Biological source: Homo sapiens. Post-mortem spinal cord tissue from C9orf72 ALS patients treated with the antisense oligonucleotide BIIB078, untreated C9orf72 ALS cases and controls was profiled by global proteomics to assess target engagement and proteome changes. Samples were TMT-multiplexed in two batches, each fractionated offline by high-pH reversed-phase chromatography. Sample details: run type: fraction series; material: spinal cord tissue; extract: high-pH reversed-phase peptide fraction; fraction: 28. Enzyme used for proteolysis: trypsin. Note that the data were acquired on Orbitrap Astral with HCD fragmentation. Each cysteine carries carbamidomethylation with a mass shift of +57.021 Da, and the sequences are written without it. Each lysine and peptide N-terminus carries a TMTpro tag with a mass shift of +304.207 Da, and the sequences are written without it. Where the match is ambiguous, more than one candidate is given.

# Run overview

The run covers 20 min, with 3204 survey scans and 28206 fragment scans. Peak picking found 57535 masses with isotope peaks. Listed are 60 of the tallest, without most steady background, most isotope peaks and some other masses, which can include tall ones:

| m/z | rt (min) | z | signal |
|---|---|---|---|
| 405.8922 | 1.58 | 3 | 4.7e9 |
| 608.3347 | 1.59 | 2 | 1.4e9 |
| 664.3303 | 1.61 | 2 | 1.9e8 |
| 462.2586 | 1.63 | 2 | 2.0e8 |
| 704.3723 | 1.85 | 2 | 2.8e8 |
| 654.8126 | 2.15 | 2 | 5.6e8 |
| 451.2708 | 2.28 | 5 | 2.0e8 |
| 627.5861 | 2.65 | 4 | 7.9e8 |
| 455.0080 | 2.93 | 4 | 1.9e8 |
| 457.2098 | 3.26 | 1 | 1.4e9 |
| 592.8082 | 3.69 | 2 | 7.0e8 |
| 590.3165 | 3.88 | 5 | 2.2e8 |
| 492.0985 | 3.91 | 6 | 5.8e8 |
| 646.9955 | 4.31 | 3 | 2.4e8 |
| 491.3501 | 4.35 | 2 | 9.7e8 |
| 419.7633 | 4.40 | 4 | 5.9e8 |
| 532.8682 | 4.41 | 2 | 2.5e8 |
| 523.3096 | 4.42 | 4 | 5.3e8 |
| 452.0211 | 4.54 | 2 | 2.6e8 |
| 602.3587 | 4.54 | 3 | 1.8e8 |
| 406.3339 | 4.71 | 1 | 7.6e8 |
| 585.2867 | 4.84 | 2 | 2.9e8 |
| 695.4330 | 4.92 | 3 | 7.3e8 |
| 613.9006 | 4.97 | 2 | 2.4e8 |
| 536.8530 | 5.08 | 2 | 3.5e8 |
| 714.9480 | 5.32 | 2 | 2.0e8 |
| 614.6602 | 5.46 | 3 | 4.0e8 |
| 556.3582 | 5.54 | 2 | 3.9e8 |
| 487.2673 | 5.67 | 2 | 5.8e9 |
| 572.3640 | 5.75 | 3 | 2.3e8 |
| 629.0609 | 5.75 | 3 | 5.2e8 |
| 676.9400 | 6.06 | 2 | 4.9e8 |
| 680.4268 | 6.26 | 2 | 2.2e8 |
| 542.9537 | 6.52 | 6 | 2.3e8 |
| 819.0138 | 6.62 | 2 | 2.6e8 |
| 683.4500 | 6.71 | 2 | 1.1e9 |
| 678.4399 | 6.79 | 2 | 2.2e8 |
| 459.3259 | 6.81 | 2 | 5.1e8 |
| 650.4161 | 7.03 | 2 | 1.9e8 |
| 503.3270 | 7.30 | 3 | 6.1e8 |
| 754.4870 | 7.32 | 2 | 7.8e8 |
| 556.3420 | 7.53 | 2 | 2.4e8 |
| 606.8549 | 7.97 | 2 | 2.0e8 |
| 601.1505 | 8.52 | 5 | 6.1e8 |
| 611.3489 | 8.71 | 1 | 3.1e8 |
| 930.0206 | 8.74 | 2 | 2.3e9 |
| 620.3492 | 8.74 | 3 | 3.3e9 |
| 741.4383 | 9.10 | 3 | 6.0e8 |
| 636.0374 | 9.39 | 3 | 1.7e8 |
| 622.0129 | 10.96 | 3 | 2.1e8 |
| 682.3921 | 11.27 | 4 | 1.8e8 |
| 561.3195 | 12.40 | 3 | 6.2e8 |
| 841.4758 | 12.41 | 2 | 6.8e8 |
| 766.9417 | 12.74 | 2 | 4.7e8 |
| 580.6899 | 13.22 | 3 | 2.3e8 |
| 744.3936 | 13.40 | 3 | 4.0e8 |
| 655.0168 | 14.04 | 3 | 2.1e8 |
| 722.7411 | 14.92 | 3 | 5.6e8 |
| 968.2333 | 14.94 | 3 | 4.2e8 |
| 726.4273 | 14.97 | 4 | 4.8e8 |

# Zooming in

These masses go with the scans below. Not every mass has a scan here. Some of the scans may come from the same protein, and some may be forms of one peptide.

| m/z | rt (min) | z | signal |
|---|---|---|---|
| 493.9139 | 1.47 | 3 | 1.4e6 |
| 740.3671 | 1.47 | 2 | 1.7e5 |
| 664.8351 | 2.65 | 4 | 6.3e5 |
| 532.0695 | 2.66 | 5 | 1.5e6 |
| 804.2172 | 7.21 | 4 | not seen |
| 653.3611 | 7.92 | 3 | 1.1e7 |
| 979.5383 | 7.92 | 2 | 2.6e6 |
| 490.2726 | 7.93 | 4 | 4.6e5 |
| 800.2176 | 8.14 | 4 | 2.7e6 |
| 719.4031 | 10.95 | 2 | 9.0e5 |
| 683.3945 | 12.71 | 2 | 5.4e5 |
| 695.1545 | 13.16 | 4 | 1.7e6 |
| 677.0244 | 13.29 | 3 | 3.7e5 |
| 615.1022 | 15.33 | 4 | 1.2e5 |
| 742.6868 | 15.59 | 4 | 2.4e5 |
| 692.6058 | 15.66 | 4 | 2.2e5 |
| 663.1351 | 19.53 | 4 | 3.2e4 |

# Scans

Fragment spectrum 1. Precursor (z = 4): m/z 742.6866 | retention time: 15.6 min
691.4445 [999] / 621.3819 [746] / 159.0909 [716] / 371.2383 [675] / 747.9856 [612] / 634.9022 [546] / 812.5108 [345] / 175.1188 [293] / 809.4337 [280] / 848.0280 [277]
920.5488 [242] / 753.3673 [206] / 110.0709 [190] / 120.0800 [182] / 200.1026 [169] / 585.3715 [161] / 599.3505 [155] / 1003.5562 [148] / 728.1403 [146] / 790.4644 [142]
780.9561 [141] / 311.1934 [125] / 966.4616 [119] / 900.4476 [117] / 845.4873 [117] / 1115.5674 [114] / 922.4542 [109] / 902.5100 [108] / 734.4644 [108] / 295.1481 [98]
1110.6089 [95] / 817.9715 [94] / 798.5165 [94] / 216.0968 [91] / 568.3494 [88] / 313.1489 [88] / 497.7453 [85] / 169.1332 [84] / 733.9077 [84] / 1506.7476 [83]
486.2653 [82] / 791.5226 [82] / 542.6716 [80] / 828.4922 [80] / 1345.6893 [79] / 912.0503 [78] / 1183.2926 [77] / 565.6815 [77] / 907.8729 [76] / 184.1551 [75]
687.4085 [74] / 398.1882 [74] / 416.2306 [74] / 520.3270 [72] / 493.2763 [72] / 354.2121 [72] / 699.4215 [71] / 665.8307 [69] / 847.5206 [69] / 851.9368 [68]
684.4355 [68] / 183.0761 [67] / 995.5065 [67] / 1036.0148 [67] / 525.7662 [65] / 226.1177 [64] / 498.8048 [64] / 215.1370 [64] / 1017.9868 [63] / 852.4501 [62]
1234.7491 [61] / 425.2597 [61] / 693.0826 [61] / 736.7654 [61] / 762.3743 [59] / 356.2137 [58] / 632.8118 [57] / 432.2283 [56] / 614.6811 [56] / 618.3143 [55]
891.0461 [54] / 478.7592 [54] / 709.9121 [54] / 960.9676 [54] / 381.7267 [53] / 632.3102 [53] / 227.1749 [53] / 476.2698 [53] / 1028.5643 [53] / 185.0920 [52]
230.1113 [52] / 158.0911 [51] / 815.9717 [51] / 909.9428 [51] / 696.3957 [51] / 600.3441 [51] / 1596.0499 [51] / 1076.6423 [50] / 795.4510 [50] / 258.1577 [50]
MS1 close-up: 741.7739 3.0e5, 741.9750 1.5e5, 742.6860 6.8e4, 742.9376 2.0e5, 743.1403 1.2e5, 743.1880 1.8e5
Ion assignments: y1 (175.1188) | y3 (371.2383) | y4 (486.2653) | y5 (599.3505) | y7 (845.4873) | y8 (902.5100) | y9 (1003.5562) | b9^2+ (585.3715) | b10^2+ (634.9022) | b11^2+ (691.4445) | b12^2+ (747.9856) | b13^2+ (812.5108) | b14^2+ (848.0280) | b15^2+ (912.0503) | y1-17 (158.0911) | y3-17 (354.2121) | y9-18^2+ (493.2763) | y22-18^2+ (1110.6089) | internal GTA (230.1113) | imm(F) (120.0800)
Leading candidate: GVLRPGTALVLLEAQAATGFVIDPVR
Confidence in the match: 0.99
Other contenders: none found

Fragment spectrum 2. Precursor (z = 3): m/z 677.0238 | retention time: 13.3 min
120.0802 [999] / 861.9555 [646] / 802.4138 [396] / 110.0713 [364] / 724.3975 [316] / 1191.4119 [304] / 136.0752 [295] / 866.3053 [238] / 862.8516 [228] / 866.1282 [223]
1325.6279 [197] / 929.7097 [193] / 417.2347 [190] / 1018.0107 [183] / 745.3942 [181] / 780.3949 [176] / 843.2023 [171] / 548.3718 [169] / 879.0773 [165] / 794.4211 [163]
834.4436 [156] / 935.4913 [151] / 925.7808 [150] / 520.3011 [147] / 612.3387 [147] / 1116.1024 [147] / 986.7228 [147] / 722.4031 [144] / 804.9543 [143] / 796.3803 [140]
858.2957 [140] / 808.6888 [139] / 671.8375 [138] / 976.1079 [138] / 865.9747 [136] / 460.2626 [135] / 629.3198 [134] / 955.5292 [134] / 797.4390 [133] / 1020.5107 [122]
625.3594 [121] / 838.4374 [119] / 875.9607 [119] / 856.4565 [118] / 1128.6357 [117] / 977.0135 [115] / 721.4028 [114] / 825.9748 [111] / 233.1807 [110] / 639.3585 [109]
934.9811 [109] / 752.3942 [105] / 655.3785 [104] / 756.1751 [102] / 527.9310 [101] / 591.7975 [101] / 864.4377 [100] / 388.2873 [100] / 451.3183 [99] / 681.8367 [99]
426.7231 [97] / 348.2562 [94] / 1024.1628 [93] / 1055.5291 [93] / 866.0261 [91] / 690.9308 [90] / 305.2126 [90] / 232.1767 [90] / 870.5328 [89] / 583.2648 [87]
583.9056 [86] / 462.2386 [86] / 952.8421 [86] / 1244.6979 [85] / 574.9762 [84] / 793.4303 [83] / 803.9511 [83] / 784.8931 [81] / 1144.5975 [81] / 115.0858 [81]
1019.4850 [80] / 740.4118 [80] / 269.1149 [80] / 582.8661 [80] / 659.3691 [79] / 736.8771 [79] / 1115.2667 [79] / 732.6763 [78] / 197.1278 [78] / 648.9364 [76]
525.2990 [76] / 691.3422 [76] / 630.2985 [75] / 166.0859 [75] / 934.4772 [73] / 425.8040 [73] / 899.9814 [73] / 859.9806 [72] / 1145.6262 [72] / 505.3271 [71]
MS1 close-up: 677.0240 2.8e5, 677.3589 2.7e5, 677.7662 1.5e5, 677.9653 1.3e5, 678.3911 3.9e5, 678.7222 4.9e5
Ion assignments: y1 (166.0859) | y8 (1055.5291) | b3 (520.3011) | b5 (724.3975) | b9^2+ (639.3585) | b11^2+ (745.3942) | b12^2+ (802.4138) | b13^2+ (875.9607) | b11-17^2+ (736.8771) | imm(H) (110.0713) | imm(F) (120.0802) | cleaved tag (305.2126)
Leading candidate: SGAFGHLFRPDNFIF
Confidence in the match: 0.80
Other contenders: none found

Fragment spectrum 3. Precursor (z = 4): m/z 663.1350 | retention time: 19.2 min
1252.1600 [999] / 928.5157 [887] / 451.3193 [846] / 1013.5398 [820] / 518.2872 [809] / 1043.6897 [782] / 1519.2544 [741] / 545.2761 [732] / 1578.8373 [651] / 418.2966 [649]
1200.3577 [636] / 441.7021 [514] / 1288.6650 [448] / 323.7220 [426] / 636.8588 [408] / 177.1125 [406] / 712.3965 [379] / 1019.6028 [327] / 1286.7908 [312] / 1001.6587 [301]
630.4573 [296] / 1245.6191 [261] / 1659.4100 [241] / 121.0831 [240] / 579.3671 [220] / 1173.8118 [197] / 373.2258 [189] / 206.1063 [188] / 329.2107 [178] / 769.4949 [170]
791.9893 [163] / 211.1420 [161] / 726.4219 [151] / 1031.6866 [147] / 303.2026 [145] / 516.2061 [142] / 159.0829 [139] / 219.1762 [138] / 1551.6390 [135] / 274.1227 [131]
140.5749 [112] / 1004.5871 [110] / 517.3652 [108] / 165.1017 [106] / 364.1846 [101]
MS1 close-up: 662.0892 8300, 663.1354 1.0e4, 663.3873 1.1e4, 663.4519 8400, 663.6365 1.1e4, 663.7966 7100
Ion assignments: no assignments
Leading candidate: unassigned

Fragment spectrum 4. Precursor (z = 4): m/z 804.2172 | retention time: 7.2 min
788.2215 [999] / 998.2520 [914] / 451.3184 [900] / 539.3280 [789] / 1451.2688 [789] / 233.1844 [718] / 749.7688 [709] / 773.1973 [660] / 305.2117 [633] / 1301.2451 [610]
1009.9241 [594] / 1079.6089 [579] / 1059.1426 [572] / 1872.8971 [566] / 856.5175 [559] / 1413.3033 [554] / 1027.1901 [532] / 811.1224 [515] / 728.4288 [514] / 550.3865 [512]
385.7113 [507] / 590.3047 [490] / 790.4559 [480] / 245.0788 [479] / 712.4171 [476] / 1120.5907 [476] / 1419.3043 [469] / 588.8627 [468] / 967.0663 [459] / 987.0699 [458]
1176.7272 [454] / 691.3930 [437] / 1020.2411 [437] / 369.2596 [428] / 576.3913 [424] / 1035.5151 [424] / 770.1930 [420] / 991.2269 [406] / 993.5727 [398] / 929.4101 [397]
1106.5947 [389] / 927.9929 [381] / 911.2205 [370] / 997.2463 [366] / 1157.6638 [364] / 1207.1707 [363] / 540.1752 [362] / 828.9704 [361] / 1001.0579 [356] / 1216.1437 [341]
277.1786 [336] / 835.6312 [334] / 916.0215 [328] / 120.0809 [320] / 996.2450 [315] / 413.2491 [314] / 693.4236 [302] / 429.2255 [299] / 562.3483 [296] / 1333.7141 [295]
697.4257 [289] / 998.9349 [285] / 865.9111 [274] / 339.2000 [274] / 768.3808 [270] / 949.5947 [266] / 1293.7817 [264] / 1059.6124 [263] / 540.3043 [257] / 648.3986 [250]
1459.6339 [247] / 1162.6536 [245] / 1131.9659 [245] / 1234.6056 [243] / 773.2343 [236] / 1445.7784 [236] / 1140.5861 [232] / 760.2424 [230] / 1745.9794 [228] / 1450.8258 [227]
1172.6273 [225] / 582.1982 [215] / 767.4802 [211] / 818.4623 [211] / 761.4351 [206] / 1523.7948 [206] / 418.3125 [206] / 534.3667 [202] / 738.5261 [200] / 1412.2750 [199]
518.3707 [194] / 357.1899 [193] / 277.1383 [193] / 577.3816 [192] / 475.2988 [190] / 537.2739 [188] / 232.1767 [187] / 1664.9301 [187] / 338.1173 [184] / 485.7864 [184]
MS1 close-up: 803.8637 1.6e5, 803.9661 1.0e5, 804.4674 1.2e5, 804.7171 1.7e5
Ion assignments: y1 (451.3184) | y2 (550.3865) | y3 (697.4257) | y7 (1079.6089) | y7^2+ (540.3043) | b1^2+ (369.2596) | b3 (949.5947) | b3^2+ (475.2988) | b4^2+ (539.3280) | b5 (1176.7272) | b5^2+ (588.8627) | y9-18^2+ (828.9704) | y13-18^2+ (1059.6124) | b8-17^2+ (761.4351) | imm(F) (120.0809) | cleaved tag (305.2117)
Leading candidate: KPDQVFQSYKPGEVM(ox)VK with an M+1 precursor
Confidence in the match: 0.90
Other contenders: KPDQVFQSYKP(ox)GEVMVK with an M+1 precursor (prob. 0.05)

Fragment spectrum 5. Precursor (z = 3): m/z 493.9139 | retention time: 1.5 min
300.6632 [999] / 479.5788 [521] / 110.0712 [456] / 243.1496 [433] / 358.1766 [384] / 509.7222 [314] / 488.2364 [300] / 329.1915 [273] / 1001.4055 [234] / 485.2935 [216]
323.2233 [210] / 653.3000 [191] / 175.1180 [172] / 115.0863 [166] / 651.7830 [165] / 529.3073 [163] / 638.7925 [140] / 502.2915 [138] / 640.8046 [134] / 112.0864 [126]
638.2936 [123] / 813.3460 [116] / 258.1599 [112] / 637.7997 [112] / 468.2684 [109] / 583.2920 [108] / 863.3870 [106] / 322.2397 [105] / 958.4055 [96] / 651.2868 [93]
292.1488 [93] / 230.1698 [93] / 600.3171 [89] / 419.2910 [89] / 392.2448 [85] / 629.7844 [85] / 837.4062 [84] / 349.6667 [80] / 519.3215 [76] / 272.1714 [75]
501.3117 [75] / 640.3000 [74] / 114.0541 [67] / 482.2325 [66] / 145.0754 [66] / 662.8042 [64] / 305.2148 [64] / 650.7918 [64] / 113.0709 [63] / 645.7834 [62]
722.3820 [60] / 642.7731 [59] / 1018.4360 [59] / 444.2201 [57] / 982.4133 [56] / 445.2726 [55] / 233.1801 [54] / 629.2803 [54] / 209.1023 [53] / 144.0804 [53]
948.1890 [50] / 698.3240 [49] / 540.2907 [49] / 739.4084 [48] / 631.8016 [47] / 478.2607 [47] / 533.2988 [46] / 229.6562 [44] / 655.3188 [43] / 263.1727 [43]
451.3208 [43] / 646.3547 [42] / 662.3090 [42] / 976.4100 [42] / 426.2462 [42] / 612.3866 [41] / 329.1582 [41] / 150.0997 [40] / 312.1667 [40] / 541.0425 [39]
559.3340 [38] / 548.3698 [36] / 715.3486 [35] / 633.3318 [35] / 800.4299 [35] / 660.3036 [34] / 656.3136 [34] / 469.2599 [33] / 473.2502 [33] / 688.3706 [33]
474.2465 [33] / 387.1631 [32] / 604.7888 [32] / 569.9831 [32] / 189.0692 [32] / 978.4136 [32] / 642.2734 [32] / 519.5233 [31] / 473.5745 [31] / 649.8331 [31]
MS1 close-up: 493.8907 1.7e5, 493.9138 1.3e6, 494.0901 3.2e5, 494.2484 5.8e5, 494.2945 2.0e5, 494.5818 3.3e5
Ion assignments: y1 (175.1180) | y2 (272.1714) | y3 (329.1915) | y4 (485.2935) | y4^2+ (243.1496) | y5 (600.3171) | y5^2+ (300.6632) | y6 (715.3486) | y6^2+ (358.1766) | y9 (1018.4360) | y9^2+ (509.7222) | b2 (519.3215) | b8^2+ (604.7888) | b9^2+ (653.3000) | y3-17 (312.1667) | y4-17 (468.2684) | y5-17 (583.2920) | y5-17^2+ (292.1488) | y6-17 (698.3240) | y6-17^2+ (349.6667) | y7-17 (813.3460) | y9-17 (1001.4055) | b2-18 (501.3117) | b2-17 (502.2915) | b3-17 (633.3318) | b5-17 (863.3870) | b6-17 (978.4136) | prec-17^3+ (488.2364) | internal GM (189.0692) | internal DRG (329.1582) | internal DDR (387.1631) | imm(R-17) (112.0864) | cleaved tag (305.2148)
Leading candidate: R(cit)GMDDDRGPR
Confidence in the match: 0.90
Other contenders: none found

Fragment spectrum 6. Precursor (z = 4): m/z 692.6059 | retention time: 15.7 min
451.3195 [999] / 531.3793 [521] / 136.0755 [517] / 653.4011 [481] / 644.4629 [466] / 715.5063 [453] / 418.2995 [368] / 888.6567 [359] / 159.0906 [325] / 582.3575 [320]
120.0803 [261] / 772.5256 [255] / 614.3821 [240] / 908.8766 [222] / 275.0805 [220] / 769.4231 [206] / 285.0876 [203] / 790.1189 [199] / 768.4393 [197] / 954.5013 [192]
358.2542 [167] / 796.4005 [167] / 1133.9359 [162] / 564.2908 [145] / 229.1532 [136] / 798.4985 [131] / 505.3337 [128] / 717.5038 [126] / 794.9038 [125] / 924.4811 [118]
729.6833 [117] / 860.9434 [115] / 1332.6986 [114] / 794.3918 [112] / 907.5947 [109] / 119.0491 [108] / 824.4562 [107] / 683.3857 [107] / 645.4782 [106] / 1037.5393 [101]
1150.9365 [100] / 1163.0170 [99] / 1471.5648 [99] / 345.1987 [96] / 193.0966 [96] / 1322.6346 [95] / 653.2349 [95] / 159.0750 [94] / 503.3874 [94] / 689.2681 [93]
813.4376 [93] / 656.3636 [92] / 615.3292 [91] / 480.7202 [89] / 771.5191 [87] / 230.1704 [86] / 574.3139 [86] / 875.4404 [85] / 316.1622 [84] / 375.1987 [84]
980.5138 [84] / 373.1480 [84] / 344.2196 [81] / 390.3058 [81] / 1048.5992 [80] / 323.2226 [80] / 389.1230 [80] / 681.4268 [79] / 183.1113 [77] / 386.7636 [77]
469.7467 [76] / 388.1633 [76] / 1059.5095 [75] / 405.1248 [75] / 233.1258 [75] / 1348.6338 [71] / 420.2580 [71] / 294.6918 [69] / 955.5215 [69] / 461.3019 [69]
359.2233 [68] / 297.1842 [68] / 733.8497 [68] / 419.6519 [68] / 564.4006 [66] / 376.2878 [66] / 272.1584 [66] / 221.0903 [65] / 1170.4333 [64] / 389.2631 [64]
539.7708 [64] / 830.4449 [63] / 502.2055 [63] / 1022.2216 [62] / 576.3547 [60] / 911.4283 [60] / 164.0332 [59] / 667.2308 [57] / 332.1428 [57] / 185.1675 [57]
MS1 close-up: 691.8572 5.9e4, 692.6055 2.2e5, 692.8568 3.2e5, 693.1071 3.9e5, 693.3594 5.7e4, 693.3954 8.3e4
Ion assignments: y1 (451.3195) | y2 (582.3575) | y3 (653.4011) | y4 (768.4393) | y5 (954.5013) | b1 (418.2995) | b2 (531.3793) | b3 (644.4629) | b4 (715.5063) | b5 (772.5256) | a1 (390.3058) | a2 (503.3874) | internal WDA (373.1480) | internal CNI (388.1633) | internal NCN (389.1230) | internal NCNI (502.2055) | imm(F) (120.0803) | imm(Y) (136.0755) | imm(W) (159.0906)
Leading candidate: LLLAGYDDFNCNIWDAMK
Confidence in the match: 0.99
Other contenders: none found

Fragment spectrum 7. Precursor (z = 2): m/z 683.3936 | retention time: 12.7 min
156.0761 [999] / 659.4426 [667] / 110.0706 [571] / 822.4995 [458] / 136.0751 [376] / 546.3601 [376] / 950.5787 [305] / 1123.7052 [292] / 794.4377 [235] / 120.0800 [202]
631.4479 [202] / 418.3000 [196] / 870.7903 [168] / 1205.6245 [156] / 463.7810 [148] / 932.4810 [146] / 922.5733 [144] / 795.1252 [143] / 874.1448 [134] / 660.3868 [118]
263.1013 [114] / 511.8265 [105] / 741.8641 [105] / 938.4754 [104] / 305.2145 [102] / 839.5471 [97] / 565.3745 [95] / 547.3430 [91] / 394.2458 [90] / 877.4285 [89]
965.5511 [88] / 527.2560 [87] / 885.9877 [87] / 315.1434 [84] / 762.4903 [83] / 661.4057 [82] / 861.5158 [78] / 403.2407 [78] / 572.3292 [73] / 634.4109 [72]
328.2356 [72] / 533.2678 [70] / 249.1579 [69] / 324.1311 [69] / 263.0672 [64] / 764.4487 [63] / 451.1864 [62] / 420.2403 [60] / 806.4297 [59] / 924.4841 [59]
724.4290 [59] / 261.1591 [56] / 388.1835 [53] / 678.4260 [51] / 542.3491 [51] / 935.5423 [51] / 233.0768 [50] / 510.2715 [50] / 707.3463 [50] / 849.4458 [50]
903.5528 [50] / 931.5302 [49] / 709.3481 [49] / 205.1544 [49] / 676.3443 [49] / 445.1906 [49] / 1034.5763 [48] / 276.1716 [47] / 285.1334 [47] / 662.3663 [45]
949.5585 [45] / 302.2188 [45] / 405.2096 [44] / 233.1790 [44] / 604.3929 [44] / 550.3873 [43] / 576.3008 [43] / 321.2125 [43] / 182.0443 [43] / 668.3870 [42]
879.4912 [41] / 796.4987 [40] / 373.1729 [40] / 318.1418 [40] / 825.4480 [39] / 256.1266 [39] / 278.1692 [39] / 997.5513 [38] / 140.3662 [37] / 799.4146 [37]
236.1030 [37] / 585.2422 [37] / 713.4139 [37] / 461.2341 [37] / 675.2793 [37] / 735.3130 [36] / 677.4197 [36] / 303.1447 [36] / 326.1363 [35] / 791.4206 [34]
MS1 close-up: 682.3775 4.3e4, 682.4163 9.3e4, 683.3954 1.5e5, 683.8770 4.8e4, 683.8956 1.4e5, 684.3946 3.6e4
Ion assignments: y1 (156.0761) | y2 (303.1447) | y5 (707.3463) | b1 (418.3000) | b2 (546.3601) | b3 (659.4426) | b4 (822.4995) | b5 (950.5787) | y2-18 (285.1334) | y4-17 (527.2560) | a3 (631.4479) | a5 (922.5733) | internal LF (261.1591) | imm(H) (110.0706) | imm(F) (120.0800) | imm(Y) (136.0751) | cleaved tag (305.2145)
Leading candidate: LQLYQLFH
Confidence in the match: 0.99
Other contenders: none found

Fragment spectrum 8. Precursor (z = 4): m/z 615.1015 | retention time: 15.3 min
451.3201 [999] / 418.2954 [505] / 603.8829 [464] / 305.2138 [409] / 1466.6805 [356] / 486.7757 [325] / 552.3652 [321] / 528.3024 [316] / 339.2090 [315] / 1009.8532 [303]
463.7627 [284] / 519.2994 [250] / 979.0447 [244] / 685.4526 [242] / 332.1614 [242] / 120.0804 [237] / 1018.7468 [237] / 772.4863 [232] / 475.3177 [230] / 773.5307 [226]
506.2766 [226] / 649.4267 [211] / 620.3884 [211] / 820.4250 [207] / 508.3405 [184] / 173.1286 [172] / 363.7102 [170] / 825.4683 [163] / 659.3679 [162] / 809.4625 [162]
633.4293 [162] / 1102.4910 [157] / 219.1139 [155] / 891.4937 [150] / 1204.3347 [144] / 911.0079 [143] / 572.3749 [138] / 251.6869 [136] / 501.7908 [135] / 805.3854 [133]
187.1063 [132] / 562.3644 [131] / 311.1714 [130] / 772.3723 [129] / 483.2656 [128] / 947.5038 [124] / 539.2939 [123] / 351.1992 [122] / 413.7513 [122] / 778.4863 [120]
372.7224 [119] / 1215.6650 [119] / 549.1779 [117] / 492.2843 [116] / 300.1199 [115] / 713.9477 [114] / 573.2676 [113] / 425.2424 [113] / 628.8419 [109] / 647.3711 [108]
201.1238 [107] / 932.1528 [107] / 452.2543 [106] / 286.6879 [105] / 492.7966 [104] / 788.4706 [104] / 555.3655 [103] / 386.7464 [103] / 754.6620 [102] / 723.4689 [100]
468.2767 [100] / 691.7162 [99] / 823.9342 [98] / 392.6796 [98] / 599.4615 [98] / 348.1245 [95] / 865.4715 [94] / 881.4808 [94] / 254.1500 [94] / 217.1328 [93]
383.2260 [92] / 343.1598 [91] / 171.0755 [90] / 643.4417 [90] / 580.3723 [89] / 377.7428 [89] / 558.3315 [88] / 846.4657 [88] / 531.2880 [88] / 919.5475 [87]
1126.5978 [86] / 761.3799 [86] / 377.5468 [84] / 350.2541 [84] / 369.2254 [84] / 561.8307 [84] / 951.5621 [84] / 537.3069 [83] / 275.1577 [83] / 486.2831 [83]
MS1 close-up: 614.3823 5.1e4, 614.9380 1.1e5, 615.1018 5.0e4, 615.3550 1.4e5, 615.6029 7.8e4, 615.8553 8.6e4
Ion assignments: y1 (451.3201) | y2 (552.3652) | b1 (418.2954) | b3 (572.3749) | b4 (685.4526) | b5 (772.4863) | y3-18 (633.4293) | y8-18^2+ (561.8307) | imm(F) (120.0804) | cleaved tag (305.2138)
Leading candidate: LPGISETAMIFAGVDVTK
Confidence in the match: 0.90
Other contenders: none found

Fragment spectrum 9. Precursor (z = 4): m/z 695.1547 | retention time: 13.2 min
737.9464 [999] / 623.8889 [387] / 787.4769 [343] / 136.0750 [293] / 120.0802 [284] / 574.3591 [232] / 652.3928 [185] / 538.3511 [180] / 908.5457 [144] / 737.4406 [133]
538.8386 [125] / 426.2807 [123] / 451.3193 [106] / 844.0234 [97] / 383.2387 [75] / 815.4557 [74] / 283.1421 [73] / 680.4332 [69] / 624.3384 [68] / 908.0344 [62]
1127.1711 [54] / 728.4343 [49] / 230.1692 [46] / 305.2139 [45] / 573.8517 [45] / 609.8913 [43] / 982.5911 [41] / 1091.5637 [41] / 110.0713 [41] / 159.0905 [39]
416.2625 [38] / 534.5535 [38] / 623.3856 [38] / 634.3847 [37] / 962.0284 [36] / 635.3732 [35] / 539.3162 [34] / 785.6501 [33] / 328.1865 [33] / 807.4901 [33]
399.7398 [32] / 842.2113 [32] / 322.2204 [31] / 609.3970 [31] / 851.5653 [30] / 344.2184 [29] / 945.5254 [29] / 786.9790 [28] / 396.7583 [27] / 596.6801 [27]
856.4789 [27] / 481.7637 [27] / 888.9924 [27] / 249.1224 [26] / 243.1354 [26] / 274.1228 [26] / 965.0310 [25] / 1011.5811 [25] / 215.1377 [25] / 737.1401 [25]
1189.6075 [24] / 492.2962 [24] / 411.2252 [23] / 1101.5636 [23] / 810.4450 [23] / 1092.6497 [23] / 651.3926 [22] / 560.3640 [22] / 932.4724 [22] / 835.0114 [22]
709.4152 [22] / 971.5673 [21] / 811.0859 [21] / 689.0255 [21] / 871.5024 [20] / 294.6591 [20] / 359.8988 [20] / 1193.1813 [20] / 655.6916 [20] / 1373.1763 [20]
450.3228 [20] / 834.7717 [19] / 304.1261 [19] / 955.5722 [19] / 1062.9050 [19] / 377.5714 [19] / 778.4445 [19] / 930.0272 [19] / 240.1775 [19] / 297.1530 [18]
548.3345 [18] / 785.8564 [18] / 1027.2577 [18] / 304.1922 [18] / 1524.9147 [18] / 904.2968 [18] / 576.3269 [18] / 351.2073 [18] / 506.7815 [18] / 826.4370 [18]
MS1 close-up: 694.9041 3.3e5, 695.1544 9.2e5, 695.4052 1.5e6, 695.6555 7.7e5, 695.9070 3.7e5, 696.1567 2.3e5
Ion assignments: y1 (451.3193) | y2 (538.3511) | y3 (652.3928) | y4 (815.4557) | y5^2+ (481.7637) | y6 (1091.5637) | b2 (851.5653) | b2^2+ (426.2807) | b4^2+ (538.8386) | b5^2+ (574.3591) | b6^2+ (623.8889) | b7^2+ (680.4332) | b8^2+ (737.9464) | b9^2+ (787.4769) | b10^2+ (844.0234) | b11^2+ (908.5457) | y3-18 (634.3847) | y3-17 (635.3732) | b10-18^2+ (835.0114) | internal LE-28 (215.1377) | internal LE (243.1354) | internal PQA (297.1530) | internal VLD (328.1865) | internal PQAVLD (624.3384) | imm(F) (120.0802) | imm(Y) (136.0750) | cleaved tag (305.2139)
Leading candidate: KNPQAVLDVLEFYNSK
Confidence in the match: 0.99
Other contenders: none found

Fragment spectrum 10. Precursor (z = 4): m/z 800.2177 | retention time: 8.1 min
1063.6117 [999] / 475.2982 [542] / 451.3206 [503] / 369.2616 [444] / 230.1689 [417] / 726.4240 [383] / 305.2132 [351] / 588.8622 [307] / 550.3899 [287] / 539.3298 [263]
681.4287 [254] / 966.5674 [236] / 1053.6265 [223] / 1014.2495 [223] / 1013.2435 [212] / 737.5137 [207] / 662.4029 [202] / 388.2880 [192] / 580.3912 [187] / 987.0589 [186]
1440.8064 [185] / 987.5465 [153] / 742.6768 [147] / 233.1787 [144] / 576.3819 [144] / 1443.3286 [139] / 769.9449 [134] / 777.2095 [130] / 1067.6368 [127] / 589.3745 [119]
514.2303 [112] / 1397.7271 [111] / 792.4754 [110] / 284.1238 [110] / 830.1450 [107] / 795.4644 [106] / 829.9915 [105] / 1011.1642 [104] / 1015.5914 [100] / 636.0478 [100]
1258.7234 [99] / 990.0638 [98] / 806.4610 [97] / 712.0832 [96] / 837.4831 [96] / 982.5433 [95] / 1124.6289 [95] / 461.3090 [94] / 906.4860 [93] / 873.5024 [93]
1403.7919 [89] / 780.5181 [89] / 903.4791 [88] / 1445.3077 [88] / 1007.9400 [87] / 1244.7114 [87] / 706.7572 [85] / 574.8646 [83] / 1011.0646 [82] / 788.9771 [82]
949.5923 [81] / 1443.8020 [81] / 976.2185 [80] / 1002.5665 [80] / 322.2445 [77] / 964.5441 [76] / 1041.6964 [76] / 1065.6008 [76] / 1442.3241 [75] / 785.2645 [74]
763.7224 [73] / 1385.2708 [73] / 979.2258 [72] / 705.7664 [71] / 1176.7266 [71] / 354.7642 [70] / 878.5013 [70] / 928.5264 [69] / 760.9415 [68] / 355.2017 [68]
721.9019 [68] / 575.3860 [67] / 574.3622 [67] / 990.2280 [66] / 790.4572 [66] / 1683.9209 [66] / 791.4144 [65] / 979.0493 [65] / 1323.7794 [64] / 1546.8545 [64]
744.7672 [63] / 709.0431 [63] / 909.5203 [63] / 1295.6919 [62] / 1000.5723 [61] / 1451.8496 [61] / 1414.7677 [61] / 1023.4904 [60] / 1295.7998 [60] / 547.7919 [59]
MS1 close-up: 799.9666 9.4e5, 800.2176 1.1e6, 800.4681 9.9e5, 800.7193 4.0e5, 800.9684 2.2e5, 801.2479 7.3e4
Ion assignments: y1 (451.3206) | y2 (550.3899) | y3 (681.4287) | y6 (966.5674) | y7 (1063.6117) | y9^2+ (829.9915) | y10^2+ (873.5024) | y12^2+ (1011.0646) | y14^2+ (1124.6289) | b1 (737.5137) | b1^2+ (369.2616) | b3 (949.5923) | b3^2+ (475.2982) | b4^2+ (539.3298) | b5 (1176.7266) | b5^2+ (588.8622) | b6 (1323.7794) | b6^2+ (662.4029) | b7 (1451.8496) | b7^2+ (726.4240) | b8^2+ (769.9449) | b10^2+ (1067.6368) | b10^3+ (712.0832) | b13^3+ (806.4610) | b14^2+ (1258.7234) | y11-18^2+ (928.5264) | y12-17^2+ (1002.5665) | b8-18^2+ (760.9415) | b9-18 (1683.9209) | a6 (1295.7998) | prec-18^4+ (795.4644) | internal PGE (284.1238) | internal PGEVM (514.2303) | cleaved tag (305.2132)
Leading candidate: KPDQVFQSYKPGEVMVK with an M+1 precursor
Confidence in the match: 0.99
Other contenders: none found

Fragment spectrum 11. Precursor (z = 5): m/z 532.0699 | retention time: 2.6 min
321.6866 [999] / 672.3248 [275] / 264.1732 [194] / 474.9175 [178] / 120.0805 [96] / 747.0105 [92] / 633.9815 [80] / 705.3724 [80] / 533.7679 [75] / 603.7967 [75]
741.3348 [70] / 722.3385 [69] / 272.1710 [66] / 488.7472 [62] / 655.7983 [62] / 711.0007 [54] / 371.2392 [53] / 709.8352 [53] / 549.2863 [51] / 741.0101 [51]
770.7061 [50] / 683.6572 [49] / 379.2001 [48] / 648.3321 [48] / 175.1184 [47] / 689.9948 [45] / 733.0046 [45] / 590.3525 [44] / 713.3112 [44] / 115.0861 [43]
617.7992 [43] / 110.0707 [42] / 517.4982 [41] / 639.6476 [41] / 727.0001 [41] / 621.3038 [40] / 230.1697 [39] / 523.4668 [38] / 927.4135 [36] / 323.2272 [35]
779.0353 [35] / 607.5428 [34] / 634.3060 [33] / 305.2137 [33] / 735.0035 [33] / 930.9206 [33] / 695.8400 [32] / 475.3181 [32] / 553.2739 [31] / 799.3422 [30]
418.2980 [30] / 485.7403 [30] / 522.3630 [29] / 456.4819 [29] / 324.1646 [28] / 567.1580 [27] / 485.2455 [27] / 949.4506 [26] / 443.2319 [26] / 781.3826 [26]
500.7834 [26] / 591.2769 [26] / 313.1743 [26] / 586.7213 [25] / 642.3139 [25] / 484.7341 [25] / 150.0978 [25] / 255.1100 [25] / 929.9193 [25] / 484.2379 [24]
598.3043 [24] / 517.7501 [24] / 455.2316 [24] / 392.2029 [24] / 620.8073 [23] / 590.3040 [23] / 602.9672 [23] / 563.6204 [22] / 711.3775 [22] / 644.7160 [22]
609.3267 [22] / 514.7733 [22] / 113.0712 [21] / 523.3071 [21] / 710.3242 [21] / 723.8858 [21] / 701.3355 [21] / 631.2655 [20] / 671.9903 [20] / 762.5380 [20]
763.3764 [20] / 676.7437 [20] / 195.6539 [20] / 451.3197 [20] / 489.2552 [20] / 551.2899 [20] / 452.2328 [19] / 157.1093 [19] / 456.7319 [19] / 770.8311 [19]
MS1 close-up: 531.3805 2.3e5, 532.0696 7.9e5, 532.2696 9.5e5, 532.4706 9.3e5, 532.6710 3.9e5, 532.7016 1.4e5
Ion assignments: y1 (175.1184) | y2 (272.1710) | y3 (371.2392) | y4^2+ (264.1732) | y5^2+ (321.6866) | y6^2+ (379.2001) | y12^3+ (474.9175) | y19^3+ (747.0105) | b1 (418.2980) | b2 (475.3181) | b4 (705.3724) | b7^2+ (553.2739) | b8^2+ (617.7992) | b10^2+ (709.8352) | b14^3+ (633.9815) | b15^3+ (672.3248) | y1-18 (157.1093) | y5-17^2+ (313.1743) | cleaved tag (305.2137)
Leading candidate: LGDDEDREPSLRPDDDRVPR
Confidence in the match: 0.99
Other contenders: none found

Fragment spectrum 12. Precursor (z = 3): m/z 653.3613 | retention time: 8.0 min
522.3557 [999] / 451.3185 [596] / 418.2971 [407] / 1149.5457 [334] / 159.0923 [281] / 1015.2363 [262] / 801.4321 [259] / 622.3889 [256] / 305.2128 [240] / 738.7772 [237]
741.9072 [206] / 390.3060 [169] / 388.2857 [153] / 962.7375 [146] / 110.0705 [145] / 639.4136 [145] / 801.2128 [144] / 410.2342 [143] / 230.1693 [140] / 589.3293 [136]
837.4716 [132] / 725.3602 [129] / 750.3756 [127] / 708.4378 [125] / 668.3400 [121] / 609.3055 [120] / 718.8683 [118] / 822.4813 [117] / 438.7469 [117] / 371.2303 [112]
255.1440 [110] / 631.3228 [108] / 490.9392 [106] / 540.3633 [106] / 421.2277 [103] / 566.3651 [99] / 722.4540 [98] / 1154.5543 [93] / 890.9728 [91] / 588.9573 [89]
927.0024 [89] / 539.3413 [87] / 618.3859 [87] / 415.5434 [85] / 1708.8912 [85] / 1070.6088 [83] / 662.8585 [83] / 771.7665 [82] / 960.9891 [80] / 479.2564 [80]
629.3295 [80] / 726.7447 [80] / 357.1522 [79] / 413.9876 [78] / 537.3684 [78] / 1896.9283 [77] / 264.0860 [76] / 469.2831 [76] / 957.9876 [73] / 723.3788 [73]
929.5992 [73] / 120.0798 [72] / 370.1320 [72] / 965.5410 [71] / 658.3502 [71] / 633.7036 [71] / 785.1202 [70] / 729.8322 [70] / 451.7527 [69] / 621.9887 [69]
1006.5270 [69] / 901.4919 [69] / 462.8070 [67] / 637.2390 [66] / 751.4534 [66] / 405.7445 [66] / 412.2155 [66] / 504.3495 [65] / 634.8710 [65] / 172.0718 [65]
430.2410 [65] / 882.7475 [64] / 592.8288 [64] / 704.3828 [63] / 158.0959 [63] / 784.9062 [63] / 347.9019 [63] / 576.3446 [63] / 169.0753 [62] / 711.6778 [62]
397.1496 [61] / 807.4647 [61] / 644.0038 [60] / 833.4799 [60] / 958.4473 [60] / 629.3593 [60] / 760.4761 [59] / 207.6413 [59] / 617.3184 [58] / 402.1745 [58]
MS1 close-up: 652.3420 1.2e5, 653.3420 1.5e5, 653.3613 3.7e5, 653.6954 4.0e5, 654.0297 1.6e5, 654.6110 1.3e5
Ion assignments: y1 (451.3185) | y2 (522.3557) | y3 (708.4378) | y4 (822.4813) | b1 (418.2971) | b3 (622.3889) | b5 (837.4716) | b7 (965.5410) | y2-18 (504.3495) | a1 (390.3060) | a2 (537.3684) | internal AGNN (357.1522) | imm(F) (120.0798) | imm(W) (159.0923) | cleaved tag (305.2128)
Leading candidate: IFGQSGAGNNWAK
Confidence in the match: 0.99
Other contenders: none found

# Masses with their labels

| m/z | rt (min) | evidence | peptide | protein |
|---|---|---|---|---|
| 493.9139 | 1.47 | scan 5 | R(cit)GMDDDRGPR | EIF3A |
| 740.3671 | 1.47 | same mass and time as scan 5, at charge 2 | R(cit)GMDDDRGPR | EIF3A |
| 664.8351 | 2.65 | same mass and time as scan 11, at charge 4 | LGDDEDREPSLRPDDDRVPR | EIF3A |
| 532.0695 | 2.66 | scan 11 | LGDDEDREPSLRPDDDRVPR | EIF3A |
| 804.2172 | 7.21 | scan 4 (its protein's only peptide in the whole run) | KPDQVFQSYKPGEVM(ox)VK with an M+1 precursor (site uncertain) | USP47 (rests on one peptide) |
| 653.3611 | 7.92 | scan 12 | IFGQSGAGNNWAK | TUBB3 |
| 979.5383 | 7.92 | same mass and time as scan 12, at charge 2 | IFGQSGAGNNWAK | TUBB3 |
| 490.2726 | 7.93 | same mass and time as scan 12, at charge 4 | IFGQSGAGNNWAK | TUBB3 |
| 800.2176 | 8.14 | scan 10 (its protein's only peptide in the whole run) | KPDQVFQSYKPGEVMVK with an M+1 precursor | USP47 (rests on one peptide) |
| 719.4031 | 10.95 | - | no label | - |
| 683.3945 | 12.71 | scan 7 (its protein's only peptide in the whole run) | LQLYQLFH | FN3KRP (rests on one peptide) |
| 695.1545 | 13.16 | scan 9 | KNPQAVLDVLEFYNSK | PAK1 |
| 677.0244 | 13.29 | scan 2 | SGAFGHLFRPDNFIF (uncertain) | TUBB3, if the peptide is right |
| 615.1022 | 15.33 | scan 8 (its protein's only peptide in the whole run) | LPGISETAMIFAGVDVTK | SDHA (rests on one peptide) |
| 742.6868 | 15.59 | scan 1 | GVLRPGTALVLLEAQAATGFVIDPVR | EPPK1 |
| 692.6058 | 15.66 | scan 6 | LLLAGYDDFNCNIWDAMK | GNB2 |
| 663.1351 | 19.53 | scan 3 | no label | - |

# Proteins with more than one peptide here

- Scans 5 and 11: 2 peptides of Eukaryotic translation initiation factor 3 subunit A (EIF3A, Q14152). These scans cover residues 940-969 of its 1382 residues.